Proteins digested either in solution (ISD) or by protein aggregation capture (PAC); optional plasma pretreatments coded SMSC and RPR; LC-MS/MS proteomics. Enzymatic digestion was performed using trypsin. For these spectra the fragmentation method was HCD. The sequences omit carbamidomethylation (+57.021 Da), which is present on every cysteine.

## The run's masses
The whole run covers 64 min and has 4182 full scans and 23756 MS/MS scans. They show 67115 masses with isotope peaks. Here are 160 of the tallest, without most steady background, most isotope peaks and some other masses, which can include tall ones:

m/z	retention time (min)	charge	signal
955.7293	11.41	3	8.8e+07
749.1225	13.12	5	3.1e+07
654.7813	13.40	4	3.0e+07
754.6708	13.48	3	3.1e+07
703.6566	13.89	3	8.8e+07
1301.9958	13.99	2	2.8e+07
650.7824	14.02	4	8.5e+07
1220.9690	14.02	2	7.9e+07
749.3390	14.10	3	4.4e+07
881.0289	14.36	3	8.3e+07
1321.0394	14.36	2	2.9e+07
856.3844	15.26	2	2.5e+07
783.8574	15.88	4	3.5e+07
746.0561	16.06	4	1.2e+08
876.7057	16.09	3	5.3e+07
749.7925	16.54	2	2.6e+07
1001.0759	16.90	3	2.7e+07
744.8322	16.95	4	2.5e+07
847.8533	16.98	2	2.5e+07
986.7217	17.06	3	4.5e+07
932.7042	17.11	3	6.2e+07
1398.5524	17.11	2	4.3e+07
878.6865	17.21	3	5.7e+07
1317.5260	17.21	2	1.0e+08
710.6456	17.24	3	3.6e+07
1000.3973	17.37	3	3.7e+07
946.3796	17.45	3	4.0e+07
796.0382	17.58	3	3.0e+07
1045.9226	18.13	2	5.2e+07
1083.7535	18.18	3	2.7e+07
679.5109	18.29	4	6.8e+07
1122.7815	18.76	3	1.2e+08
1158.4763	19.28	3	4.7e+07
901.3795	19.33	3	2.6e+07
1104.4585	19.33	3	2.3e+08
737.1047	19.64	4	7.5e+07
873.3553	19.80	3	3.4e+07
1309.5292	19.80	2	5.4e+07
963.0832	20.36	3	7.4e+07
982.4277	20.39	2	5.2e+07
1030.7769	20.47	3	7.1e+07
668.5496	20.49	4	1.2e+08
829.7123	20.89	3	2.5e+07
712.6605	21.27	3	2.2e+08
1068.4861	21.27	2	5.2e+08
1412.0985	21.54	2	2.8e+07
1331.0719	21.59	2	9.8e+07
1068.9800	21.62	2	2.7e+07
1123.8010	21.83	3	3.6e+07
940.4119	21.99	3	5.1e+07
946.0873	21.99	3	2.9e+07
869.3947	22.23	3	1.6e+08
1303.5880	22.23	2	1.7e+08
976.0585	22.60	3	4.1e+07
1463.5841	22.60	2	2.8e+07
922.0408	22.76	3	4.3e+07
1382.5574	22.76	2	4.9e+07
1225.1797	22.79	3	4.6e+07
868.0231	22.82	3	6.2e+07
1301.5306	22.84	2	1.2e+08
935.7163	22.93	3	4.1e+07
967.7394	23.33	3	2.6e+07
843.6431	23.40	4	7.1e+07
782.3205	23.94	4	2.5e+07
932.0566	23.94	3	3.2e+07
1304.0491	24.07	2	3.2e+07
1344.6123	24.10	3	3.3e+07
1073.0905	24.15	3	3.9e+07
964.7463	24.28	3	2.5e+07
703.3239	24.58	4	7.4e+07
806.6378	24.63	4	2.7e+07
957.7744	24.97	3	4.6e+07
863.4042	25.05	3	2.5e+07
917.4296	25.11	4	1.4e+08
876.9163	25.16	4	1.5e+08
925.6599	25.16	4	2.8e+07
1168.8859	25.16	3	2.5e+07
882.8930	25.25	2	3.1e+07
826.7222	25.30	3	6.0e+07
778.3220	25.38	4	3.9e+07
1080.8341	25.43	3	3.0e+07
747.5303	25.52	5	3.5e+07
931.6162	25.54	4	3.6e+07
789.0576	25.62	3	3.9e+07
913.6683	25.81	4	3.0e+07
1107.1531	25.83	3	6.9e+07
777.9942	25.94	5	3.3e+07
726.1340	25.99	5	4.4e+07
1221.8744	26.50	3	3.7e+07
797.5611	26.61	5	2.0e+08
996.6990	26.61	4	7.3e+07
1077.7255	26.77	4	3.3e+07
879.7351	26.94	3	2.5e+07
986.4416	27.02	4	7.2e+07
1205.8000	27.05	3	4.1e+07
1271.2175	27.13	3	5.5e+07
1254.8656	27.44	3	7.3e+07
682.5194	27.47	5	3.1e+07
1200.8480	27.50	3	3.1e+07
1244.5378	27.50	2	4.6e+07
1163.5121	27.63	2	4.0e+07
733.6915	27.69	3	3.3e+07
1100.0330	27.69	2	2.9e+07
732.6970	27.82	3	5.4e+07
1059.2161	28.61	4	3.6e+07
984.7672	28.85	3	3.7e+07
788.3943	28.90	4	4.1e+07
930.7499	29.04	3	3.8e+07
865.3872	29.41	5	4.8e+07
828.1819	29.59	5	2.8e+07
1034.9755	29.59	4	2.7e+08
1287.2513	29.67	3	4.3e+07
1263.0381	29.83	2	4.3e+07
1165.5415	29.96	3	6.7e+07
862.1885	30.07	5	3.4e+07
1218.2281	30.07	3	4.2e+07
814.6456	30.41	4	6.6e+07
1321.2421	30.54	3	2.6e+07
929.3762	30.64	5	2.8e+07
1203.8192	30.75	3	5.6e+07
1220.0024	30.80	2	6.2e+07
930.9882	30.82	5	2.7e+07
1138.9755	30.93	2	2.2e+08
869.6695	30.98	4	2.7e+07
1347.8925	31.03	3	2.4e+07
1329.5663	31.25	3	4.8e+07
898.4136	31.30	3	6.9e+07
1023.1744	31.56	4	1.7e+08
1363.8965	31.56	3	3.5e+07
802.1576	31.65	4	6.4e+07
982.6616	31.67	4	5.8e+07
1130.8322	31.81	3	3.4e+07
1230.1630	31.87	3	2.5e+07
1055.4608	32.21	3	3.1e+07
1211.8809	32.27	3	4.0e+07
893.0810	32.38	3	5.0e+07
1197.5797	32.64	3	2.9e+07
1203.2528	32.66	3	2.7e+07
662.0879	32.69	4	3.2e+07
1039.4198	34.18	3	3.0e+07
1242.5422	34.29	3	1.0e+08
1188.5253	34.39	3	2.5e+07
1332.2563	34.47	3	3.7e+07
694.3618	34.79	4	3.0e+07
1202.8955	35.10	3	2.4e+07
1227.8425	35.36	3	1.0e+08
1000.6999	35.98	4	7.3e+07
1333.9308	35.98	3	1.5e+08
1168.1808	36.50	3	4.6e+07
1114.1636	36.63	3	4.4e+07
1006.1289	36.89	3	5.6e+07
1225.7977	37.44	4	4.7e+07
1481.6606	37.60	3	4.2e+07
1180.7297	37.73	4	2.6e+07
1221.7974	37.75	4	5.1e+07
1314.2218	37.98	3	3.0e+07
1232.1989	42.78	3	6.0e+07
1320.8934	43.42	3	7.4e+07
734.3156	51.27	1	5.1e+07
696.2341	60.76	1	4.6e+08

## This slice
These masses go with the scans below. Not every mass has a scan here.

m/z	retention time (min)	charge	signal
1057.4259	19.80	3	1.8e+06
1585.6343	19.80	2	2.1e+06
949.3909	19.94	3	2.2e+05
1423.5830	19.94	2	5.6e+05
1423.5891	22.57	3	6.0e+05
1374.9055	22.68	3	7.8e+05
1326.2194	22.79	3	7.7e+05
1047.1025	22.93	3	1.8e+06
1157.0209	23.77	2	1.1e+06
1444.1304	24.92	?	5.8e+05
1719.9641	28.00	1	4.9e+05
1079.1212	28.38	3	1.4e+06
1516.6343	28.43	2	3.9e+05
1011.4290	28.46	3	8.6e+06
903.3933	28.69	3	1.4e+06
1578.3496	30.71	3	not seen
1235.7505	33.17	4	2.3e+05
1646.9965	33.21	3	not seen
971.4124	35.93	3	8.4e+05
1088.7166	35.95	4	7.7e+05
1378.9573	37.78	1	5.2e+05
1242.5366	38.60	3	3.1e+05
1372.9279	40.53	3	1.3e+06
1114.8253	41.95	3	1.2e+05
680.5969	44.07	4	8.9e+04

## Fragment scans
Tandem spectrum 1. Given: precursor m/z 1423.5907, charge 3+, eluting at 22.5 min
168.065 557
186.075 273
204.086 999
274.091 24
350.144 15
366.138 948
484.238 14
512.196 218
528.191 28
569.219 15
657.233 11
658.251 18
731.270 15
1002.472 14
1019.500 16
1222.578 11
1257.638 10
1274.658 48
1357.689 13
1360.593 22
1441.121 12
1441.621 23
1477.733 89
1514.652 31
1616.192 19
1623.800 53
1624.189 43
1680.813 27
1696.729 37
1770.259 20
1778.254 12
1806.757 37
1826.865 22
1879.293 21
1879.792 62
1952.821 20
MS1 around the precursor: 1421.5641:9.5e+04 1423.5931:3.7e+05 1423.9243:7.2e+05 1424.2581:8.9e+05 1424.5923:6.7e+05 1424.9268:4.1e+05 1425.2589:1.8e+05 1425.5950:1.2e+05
Identified fragments: no ion series assigned
Best hit: unassigned

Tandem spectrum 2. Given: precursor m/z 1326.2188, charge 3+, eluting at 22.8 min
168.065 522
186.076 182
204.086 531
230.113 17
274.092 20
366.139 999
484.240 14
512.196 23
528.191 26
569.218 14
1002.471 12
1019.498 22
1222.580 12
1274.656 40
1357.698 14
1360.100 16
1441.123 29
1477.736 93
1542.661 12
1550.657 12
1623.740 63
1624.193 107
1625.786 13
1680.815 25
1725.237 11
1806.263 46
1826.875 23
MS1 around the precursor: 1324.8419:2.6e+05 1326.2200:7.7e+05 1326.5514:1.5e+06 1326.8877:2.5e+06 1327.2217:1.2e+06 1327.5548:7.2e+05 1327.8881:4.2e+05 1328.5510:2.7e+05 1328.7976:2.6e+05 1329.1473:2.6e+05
Identified fragments: no ion series assigned
Best hit: not identified

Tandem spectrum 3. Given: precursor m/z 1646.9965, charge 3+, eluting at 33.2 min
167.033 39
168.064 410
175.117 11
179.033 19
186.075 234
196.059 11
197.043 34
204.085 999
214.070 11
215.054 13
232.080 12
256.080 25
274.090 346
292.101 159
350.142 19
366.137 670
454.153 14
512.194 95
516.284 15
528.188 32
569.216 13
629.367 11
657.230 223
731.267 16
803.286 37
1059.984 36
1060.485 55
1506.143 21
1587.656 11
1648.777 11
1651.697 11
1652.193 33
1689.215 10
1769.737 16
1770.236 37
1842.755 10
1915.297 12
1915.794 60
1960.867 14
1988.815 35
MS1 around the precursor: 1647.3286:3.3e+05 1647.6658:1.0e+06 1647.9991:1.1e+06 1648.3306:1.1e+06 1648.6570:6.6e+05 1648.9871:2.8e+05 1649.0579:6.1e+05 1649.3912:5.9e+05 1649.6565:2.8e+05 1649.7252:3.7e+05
Identified fragments: no ion series assigned
Best hit: unidentified

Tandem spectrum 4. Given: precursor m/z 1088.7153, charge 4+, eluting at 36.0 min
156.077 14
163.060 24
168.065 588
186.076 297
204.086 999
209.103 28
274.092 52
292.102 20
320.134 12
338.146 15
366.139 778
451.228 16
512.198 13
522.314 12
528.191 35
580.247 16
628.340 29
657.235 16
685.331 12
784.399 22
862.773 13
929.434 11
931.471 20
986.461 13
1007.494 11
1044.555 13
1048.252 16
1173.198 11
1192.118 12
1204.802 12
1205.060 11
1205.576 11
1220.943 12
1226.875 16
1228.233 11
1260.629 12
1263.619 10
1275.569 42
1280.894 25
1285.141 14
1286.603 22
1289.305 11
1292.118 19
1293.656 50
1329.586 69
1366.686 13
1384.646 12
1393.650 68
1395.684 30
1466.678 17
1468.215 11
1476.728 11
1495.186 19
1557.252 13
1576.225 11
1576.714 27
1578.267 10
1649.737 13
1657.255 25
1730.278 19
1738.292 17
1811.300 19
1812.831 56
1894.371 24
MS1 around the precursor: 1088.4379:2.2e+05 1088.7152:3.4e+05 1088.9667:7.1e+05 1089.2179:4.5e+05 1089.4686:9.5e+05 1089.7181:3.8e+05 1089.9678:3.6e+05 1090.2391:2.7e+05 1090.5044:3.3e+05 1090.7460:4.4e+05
Identified fragments: 1384.646 = y11, 1811.300 = y29++
Best hit: SCPEEQYWDPLLGTCMSCKTICNHQSQRTCAAFCR
Assignment confidence: 0.55
Other candidates: another sequence or form, probability 0.45

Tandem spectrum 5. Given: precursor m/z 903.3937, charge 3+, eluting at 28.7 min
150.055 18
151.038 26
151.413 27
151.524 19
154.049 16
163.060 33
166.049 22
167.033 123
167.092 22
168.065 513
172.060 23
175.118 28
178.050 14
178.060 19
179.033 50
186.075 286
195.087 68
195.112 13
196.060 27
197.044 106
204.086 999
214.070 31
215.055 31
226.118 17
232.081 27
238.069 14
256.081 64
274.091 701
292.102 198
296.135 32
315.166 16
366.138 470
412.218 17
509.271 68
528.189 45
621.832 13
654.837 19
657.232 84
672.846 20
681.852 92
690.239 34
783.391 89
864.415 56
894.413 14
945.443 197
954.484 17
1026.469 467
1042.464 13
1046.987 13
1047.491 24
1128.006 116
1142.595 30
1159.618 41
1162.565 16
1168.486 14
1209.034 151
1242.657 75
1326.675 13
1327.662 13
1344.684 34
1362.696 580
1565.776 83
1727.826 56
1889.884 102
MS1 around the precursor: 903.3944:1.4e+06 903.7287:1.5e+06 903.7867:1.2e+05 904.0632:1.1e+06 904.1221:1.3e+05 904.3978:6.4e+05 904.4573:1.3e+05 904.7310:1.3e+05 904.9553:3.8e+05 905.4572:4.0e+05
Identified fragments: 175.118 = y1 +R, 195.087 = b2 +GH, 296.135 = b3 +T, 167.092 = a2, 168.065 = HexNAc-2H2O oxonium, 186.075 = HexNAc-H2O oxonium, 204.086 = HexNAc oxonium, 274.091 = NeuAc-H2O oxonium, 292.102 = NeuAc oxonium, 366.138 = HexHexNAc oxonium, 528.189 = Hex2HexNAc oxonium, 657.232 = HexHexNAcNeuAc oxonium, 681.852 = Y1++, 783.391 = Y2++, 864.415 = Y3++, 945.443 = Y4++, 1026.469 = Y5++, 1159.618 = Y0, 1362.696 = Y1, 1565.776 = Y2, 1727.826 = Y3, 1889.884 = Y4
Best hit: GHTLTLN[Glycan:HexNAc3Hex4NeuAc1]FTR
Assignment confidence: 0.90
Other candidates: none

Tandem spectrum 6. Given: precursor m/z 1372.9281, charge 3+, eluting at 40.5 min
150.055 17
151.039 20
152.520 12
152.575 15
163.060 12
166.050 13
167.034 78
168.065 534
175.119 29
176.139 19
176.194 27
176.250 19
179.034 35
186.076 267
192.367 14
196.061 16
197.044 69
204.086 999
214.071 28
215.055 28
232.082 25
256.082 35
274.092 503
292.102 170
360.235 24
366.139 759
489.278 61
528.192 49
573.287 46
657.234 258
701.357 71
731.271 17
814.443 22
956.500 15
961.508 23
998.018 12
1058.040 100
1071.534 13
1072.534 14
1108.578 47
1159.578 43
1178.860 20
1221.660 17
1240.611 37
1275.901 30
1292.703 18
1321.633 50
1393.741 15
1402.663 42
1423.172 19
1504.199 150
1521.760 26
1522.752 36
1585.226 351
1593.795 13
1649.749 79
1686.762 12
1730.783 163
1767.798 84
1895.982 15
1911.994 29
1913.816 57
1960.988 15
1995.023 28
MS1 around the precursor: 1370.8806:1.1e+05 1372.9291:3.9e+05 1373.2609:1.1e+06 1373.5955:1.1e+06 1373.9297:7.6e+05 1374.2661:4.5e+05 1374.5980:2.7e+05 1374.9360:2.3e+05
Identified fragments: no ion series assigned
Best hit: unassigned

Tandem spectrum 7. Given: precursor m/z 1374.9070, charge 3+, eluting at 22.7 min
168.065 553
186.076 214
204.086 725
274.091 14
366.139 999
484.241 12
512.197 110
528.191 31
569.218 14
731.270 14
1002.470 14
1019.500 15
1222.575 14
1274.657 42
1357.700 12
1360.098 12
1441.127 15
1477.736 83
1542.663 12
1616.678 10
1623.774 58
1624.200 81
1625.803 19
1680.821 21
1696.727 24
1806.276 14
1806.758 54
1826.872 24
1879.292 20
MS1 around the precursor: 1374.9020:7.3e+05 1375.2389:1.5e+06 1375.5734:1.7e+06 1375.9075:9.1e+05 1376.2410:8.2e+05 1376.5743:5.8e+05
Identified fragments: no ion series assigned
Best hit: not identified

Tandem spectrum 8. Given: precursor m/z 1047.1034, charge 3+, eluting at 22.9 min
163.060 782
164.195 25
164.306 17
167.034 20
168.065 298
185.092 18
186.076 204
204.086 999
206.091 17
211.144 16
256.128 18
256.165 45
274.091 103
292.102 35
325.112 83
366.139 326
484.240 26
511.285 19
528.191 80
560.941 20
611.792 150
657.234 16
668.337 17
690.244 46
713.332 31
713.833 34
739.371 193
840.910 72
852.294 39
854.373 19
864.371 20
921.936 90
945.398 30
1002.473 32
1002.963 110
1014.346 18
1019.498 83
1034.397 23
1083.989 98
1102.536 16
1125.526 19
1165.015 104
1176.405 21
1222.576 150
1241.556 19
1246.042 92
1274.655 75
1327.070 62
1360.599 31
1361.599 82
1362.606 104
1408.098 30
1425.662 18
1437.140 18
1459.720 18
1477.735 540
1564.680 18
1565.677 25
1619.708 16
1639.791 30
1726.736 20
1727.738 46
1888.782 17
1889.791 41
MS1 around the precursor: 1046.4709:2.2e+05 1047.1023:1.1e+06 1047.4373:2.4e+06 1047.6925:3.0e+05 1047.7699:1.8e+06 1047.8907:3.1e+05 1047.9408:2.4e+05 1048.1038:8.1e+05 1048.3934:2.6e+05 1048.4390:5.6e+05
Identified fragments: no ion series assigned
Best hit: unassigned

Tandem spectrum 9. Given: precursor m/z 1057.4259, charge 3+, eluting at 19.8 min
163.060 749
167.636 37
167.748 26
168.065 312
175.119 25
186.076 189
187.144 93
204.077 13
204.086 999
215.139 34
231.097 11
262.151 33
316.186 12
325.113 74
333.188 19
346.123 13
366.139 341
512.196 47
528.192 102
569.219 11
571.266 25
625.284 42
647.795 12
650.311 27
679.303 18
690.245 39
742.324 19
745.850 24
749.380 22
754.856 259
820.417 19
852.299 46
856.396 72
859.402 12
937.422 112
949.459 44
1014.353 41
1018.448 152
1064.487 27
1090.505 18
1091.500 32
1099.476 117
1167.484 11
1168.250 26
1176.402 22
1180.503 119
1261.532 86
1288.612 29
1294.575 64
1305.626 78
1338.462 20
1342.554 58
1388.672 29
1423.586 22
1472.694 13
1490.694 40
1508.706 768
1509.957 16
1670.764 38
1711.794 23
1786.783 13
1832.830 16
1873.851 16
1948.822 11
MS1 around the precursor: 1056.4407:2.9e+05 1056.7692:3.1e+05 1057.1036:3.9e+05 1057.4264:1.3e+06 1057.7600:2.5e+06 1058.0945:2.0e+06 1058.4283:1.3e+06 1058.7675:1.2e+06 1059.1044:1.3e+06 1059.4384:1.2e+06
Identified fragments: 175.119 = y1 +R, 262.151 = y2 +S, 333.188 = y3 +A, 1091.500 = y10, 215.139 = b2 +TL, 316.186 = b3 +T, 859.402 = b8, 742.324 = b7-H2O, 187.144 = a2, 168.065 = HexNAc-2H2O oxonium, 186.076 = HexNAc-H2O oxonium, 204.086 = HexNAc oxonium, 366.139 = HexHexNAc oxonium, 528.192 = Hex2HexNAc oxonium, 571.266 = Y2+++, 625.284 = Y3+++, 679.303 = Y4+++, 754.856 = Y1++, 856.396 = Y2++, 937.422 = Y3++, 1018.448 = Y4++, 1099.476 = Y5++, 1305.626 = Y0, 1508.706 = Y1, 1711.794 = Y2, 1873.851 = Y3, 231.097 = int. TE, 346.123 = int. TED
Best hit: TLTEDEAVNASR with an N-glycan of about 1865 Da, composition not settled
Assignment confidence: 0.90
Other candidates: none

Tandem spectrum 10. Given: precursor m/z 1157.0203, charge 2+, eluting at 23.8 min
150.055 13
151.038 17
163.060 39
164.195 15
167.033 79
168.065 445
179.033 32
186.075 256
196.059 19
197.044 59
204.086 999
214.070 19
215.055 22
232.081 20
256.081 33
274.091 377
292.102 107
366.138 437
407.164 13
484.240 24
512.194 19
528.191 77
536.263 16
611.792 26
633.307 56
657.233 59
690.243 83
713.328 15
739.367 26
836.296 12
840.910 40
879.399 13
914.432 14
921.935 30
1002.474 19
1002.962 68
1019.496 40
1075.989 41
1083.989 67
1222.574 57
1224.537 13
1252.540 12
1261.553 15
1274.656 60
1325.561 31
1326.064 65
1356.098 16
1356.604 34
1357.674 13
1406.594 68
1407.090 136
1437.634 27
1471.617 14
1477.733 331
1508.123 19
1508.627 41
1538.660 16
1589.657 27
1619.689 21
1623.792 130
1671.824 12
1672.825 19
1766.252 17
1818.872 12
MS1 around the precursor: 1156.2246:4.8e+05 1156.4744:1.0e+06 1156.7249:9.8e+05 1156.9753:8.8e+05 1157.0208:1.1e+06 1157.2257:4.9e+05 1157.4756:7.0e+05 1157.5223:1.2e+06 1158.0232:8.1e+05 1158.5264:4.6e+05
Identified fragments: no ion series assigned
Best hit: unknown

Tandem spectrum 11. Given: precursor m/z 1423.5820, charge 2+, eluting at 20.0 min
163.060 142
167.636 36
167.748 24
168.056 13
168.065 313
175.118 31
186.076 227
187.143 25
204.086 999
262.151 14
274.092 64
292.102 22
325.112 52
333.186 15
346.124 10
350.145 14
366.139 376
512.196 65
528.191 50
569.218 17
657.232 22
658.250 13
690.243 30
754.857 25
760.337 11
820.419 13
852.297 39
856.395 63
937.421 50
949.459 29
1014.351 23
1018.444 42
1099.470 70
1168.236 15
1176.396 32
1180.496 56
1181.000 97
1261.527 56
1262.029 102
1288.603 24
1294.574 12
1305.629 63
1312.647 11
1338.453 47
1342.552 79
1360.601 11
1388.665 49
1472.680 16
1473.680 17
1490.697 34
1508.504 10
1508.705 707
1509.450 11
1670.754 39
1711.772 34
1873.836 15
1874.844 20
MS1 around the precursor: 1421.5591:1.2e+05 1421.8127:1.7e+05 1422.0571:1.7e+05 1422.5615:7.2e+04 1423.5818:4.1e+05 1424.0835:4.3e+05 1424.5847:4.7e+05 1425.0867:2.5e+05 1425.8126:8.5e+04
Identified fragments: 175.118 = y1 +R, 262.151 = y2 +S, 333.186 = y3 +A, 760.337 = b7, 187.143 = a2, 168.065 = HexNAc-2H2O oxonium, 186.076 = HexNAc-H2O oxonium, 204.086 = HexNAc oxonium, 366.139 = HexHexNAc oxonium, 528.191 = Hex2HexNAc oxonium, 754.857 = Y1++, 856.395 = Y2++, 937.421 = Y3++, 1018.444 = Y4++, 1099.470 = Y5++, 1305.629 = Y0, 1508.705 = Y1, 1711.772 = Y2, 1873.836 = Y3, 346.124 = int. TED, 1874.844 = Y3 13C
Best hit: TLTEDEAVNASR plus an N-glycan near 1541 Da; its composition is open
Assignment confidence: 0.90
Other candidates: none

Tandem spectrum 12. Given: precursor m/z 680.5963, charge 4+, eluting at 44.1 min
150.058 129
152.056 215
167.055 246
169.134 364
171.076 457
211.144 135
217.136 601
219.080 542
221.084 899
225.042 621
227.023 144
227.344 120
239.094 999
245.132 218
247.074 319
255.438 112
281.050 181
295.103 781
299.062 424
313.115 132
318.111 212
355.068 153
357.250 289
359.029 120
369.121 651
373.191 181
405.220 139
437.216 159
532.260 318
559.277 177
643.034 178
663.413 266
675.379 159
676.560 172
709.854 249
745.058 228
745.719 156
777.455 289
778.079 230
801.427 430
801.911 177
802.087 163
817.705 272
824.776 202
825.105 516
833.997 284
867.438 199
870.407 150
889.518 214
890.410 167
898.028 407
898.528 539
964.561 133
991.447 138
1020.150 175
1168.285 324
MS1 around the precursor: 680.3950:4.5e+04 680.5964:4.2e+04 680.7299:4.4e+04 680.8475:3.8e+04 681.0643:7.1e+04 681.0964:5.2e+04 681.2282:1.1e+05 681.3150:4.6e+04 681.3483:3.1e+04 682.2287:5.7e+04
Identified fragments: 532.260 = y4, 890.410 = y7 +KN[Deamidated]D, 991.447 = y8 +T, 709.854 = y13++, 801.911 = y15++ +AL, 867.438 = y16++ +M, 801.427 = y22+++, 825.105 = y23+++ +A, 247.074 = b2 +DM, 318.111 = b3 +A, 437.216 = b8++, 559.277 = b10++ +LM, 219.080 = a2, 373.191 = int. MAAV
Best hit: DMAAVQRTLMALGSLAVTKN[Deamidated]DGHYR
Assignment confidence: 0.85
Other candidates: another sequence or form, probability 0.15

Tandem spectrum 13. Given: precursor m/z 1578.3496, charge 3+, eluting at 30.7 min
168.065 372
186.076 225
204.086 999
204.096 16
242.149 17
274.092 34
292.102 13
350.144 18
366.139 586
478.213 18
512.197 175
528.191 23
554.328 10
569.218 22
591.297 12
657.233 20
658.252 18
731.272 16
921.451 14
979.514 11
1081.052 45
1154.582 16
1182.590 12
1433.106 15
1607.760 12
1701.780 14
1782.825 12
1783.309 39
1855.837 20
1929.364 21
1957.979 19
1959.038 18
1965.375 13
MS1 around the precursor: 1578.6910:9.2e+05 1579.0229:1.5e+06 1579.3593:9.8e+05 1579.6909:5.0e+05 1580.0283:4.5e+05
Identified fragments: 478.213 = y4, 591.297 = y5 +L, 921.451 = y9, 242.149 = b2 +LQ, 554.328 = b5 +LQA, 168.065 = HexNAc-2H2O oxonium, 186.076 = HexNAc-H2O oxonium, 204.086 = HexNAc oxonium, 274.092 = NeuAc-H2O oxonium, 292.102 = NeuAc oxonium, 366.139 = HexHexNAc oxonium, 512.197 = HexHexNAcFuc oxonium, 528.191 = Hex2HexNAc oxonium, 657.233 = HexHexNAcNeuAc oxonium, 979.514 = Y0++, 1081.052 = Y1++, 1182.590 = Y2++
Best hit: LQLQALQQNGSSVLSEDK carrying about 2774 Da of N-glycan of unsettled composition, taking the precursor as the M+1 isotope peak
Assignment confidence: 0.90
Other candidates: none

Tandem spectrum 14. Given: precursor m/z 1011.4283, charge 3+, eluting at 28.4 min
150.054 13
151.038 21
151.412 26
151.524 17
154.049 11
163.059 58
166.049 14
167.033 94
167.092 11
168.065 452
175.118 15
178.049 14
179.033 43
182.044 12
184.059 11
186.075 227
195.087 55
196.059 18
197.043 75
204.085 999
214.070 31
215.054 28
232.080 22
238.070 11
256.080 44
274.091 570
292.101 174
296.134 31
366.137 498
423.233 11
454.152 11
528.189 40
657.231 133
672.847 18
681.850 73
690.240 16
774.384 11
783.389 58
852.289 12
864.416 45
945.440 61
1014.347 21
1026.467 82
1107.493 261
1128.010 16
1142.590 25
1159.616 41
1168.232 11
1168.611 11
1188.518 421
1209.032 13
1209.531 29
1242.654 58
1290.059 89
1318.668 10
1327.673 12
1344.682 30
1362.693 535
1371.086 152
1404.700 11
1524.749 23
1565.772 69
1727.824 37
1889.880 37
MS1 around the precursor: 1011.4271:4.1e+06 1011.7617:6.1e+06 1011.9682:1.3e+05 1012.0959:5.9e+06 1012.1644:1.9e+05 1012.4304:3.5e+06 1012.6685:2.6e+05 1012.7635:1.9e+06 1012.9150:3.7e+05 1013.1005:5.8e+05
Identified fragments: 175.118 = y1 +R, 423.233 = y3 +FT, 195.087 = b2 +GH, 296.134 = b3 +T, 167.092 = a2, 168.065 = HexNAc-2H2O oxonium, 186.075 = HexNAc-H2O oxonium, 204.085 = HexNAc oxonium, 274.091 = NeuAc-H2O oxonium, 292.101 = NeuAc oxonium, 366.137 = HexHexNAc oxonium, 528.189 = Hex2HexNAc oxonium, 657.231 = HexHexNAcNeuAc oxonium, 681.850 = Y1++, 783.389 = Y2++, 864.416 = Y3++, 945.440 = Y4++, 1026.467 = Y5++, 1159.616 = Y0, 1362.693 = Y1, 1565.772 = Y2, 1727.824 = Y3, 1889.880 = Y4
Best hit: GHTLTLN[Glycan:HexNAc3Hex6NeuAc1]FTR
Assignment confidence: 0.90
Other candidates: none

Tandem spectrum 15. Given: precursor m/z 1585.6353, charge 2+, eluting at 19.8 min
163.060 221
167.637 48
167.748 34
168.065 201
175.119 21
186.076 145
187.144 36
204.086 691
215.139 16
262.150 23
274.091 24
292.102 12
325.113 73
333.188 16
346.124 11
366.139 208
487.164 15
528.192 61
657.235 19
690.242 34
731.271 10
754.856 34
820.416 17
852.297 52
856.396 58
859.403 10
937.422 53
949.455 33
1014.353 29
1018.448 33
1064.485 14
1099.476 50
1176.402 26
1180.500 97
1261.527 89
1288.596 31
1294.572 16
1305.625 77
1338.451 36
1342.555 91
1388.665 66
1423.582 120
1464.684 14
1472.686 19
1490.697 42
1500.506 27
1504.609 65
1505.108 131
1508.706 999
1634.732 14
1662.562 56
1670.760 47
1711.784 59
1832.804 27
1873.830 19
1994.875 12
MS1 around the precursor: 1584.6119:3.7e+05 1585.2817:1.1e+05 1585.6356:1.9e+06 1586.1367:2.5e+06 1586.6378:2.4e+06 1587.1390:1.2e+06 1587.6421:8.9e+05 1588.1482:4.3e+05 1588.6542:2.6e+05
Identified fragments: 175.119 = y1 +R, 262.150 = y2 +S, 333.188 = y3 +A, 215.139 = b2 +TL, 859.403 = b8, 187.144 = a2, 168.065 = HexNAc-2H2O oxonium, 186.076 = HexNAc-H2O oxonium, 204.086 = HexNAc oxonium, 366.139 = HexHexNAc oxonium, 528.192 = Hex2HexNAc oxonium, 754.856 = Y1++, 856.396 = Y2++, 937.422 = Y3++, 1018.448 = Y4++, 1099.476 = Y5++, 1305.625 = Y0, 1508.706 = Y1, 1711.784 = Y2, 1873.830 = Y3, 346.124 = int. TED
Best hit: TLTEDEAVNASR carrying about 1865 Da of N-glycan of unsettled composition
Assignment confidence: 0.90
Other candidates: none

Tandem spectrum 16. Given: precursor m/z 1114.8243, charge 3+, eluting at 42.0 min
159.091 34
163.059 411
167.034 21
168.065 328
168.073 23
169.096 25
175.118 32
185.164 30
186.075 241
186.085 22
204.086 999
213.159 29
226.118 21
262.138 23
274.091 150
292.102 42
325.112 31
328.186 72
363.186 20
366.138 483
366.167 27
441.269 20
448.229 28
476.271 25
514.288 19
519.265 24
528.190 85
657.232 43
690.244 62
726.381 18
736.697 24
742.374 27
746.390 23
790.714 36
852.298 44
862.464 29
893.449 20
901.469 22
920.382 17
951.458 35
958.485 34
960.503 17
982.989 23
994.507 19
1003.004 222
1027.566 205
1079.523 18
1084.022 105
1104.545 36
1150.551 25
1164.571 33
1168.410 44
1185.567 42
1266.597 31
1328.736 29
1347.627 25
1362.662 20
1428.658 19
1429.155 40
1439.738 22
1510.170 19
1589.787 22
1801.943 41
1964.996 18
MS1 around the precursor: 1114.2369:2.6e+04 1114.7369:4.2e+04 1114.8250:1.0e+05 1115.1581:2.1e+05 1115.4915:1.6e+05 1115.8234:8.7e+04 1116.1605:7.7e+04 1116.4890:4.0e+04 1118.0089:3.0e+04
Identified fragments: 262.138 = y2 +DK, 363.186 = y3 +T, 476.271 = y4 +L, 1589.787 = y14, 213.159 = b2 +VI, 328.186 = b3 +D, 441.269 = b4 +L, 742.374 = b6 +WD, 1439.738 = b13, 185.164 = a2, 168.065 = HexNAc-2H2O oxonium, 186.075 = HexNAc-H2O oxonium, 204.086 = HexNAc oxonium, 366.138 = HexHexNAc oxonium, 528.190 = Hex2HexNAc oxonium, 736.697 = Y2+++, 790.714 = Y3+++, 901.469 = Y0++, 1003.004 = Y1++, 1104.545 = Y2++, 1185.567 = Y3++, 1266.597 = Y4++, 1347.627 = Y5++, 186.085 = int. AN, 159.091 = imm(W)
Best hit: VIDLWDLAQSANLTDK plus an N-glycan near 1541 Da; its composition is open
Assignment confidence: 0.90
Other candidates: none

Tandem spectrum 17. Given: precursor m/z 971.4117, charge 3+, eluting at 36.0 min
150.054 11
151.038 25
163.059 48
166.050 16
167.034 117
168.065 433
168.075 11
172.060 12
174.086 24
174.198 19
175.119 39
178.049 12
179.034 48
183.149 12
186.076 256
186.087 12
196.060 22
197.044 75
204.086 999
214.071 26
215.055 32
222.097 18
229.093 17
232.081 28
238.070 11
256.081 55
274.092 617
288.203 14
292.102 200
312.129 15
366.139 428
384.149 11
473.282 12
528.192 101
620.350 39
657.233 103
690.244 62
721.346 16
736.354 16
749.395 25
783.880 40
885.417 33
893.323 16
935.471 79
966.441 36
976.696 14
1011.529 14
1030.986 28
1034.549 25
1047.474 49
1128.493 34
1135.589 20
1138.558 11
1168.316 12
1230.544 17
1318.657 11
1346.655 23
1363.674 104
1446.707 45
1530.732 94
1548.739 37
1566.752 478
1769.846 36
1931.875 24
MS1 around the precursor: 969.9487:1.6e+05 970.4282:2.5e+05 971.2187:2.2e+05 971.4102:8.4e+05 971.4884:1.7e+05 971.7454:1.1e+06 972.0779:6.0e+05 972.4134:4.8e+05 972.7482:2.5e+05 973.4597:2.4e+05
Identified fragments: 175.119 = y1 +R, 288.203 = y2 +I, 473.282 = y4 +AN, 620.350 = y5 +F, 749.395 = y6 +E, 935.471 = y7 +W, 1034.549 = y8 +V, 1135.589 = y9 +T, 229.093 = b2 +NN, 312.129 = b3-H2O, 168.065 = HexNAc-2H2O oxonium, 186.076 = HexNAc-H2O oxonium, 204.086 = HexNAc oxonium, 274.092 = NeuAc-H2O oxonium, 292.102 = NeuAc oxonium, 366.139 = HexHexNAc oxonium, 528.192 = Hex2HexNAc oxonium, 657.233 = HexHexNAcNeuAc oxonium, 783.880 = Y1++, 885.417 = Y2++, 966.441 = Y3++, 1047.474 = Y4++, 1128.493 = Y5++, 1363.674 = Y0, 1566.752 = Y1, 1769.846 = Y2, 1931.875 = Y3, 186.087 = int. AN
Best hit: N[Glycan:HexNAc3Hex4NeuAc1]NTVWEFANIR
Assignment confidence: 0.90
Other candidates: none

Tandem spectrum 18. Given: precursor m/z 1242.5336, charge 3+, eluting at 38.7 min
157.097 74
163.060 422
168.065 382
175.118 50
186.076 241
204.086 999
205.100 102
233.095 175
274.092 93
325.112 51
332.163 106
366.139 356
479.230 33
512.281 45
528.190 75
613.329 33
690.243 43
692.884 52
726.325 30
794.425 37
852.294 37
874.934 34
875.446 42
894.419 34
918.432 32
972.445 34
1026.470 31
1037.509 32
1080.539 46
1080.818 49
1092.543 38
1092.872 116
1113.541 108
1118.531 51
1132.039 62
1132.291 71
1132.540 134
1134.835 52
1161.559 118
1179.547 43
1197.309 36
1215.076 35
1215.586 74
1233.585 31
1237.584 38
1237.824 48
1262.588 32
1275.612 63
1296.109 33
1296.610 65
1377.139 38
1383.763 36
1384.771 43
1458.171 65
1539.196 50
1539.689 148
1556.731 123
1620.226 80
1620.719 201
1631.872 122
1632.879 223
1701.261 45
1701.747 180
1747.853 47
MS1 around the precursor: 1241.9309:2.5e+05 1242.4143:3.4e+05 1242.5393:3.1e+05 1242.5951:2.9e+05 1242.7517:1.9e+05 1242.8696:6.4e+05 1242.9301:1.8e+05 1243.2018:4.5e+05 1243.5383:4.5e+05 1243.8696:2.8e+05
Identified fragments: no ion series assigned
Best hit: none found

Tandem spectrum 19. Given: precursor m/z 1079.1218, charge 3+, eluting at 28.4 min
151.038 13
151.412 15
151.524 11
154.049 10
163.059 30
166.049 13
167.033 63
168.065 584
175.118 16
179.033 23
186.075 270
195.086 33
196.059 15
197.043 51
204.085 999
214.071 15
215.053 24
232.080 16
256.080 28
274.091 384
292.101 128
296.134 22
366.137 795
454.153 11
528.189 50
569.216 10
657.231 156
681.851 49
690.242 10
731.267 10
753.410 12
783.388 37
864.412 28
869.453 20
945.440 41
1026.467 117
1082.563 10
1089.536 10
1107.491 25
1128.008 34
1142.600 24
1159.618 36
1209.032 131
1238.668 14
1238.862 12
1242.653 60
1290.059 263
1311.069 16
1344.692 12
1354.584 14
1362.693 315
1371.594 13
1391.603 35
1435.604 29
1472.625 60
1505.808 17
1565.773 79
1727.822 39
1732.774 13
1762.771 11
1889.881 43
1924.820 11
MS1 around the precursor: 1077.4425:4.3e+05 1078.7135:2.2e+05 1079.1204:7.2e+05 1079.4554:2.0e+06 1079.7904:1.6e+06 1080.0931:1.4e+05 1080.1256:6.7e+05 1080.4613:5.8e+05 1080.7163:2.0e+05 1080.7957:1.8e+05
Identified fragments: 175.118 = y1 +R, 195.086 = b2 +GH, 296.134 = b3 +T, 168.065 = HexNAc-2H2O oxonium, 186.075 = HexNAc-H2O oxonium, 204.085 = HexNAc oxonium, 274.091 = NeuAc-H2O oxonium, 292.101 = NeuAc oxonium, 366.137 = HexHexNAc oxonium, 528.189 = Hex2HexNAc oxonium, 657.231 = HexHexNAcNeuAc oxonium, 681.851 = Y1++, 783.388 = Y2++, 864.412 = Y3++, 945.440 = Y4++, 1026.467 = Y5++, 1159.618 = Y0, 1362.693 = Y1, 1565.773 = Y2, 1727.822 = Y3, 1889.881 = Y4
Best hit: GHTLTLN[Glycan:HexNAc4Hex6NeuAc1]FTR
Assignment confidence: 0.90
Other candidates: none

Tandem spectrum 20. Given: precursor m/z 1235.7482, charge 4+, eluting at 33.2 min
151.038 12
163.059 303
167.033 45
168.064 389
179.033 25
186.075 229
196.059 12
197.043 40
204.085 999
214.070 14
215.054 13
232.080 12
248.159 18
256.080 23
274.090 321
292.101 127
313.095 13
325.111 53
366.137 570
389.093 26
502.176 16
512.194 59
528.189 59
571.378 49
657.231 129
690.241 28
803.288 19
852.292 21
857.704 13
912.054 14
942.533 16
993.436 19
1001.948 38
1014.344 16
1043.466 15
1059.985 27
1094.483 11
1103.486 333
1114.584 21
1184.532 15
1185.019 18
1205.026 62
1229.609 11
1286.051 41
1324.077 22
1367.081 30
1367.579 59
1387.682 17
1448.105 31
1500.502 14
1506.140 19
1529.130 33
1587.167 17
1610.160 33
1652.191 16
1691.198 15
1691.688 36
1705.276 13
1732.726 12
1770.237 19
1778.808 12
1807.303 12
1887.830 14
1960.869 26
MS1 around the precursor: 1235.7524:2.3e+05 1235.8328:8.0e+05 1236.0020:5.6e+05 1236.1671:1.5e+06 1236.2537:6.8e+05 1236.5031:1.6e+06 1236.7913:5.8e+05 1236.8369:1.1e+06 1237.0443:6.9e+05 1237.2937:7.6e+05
Identified fragments: no ion series assigned
Best hit: no confident match

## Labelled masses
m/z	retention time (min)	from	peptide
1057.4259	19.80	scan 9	TLTEDEAVNASR with an N-glycan of about 1865 Da, composition not settled
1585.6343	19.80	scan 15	TLTEDEAVNASR, glycosylated (about 1865 Da of glycan, composition uncertain)
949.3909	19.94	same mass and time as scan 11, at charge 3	TLTEDEAVNASR carrying about 1541 Da of N-glycan of unsettled composition
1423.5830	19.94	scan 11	TLTEDEAVNASR, glycosylated (about 1541 Da of glycan, composition uncertain)
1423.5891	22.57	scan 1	unknown
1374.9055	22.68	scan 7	unknown
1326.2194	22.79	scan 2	unknown
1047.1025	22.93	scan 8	unknown
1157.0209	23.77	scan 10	unknown
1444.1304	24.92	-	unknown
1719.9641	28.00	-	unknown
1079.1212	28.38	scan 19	GHTLTLN[Glycan:HexNAc4Hex6NeuAc1]FTR
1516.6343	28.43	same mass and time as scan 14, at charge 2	GHTLTLN[Glycan:HexNAc3Hex6NeuAc1]FTR
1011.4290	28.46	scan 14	GHTLTLN[Glycan:HexNAc3Hex6NeuAc1]FTR
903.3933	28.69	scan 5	GHTLTLN[Glycan:HexNAc3Hex4NeuAc1]FTR
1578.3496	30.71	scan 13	LQLQALQQNGSSVLSEDK plus an N-glycan near 2774 Da; its composition is open, taking the precursor as the M+1 isotope peak
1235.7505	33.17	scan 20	unknown
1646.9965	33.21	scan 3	unknown
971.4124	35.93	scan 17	N[Glycan:HexNAc3Hex4NeuAc1]NTVWEFANIR
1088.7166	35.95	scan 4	SCPEEQYWDPLLGTCMSCKTICNHQSQRTCAAFCR (uncertain)
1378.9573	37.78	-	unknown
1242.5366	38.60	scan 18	unknown
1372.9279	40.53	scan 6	unknown
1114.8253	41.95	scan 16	VIDLWDLAQSANLTDK plus an N-glycan near 1541 Da; its composition is open
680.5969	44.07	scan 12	DMAAVQRTLMALGSLAVTKN[Deamidated]DGHYR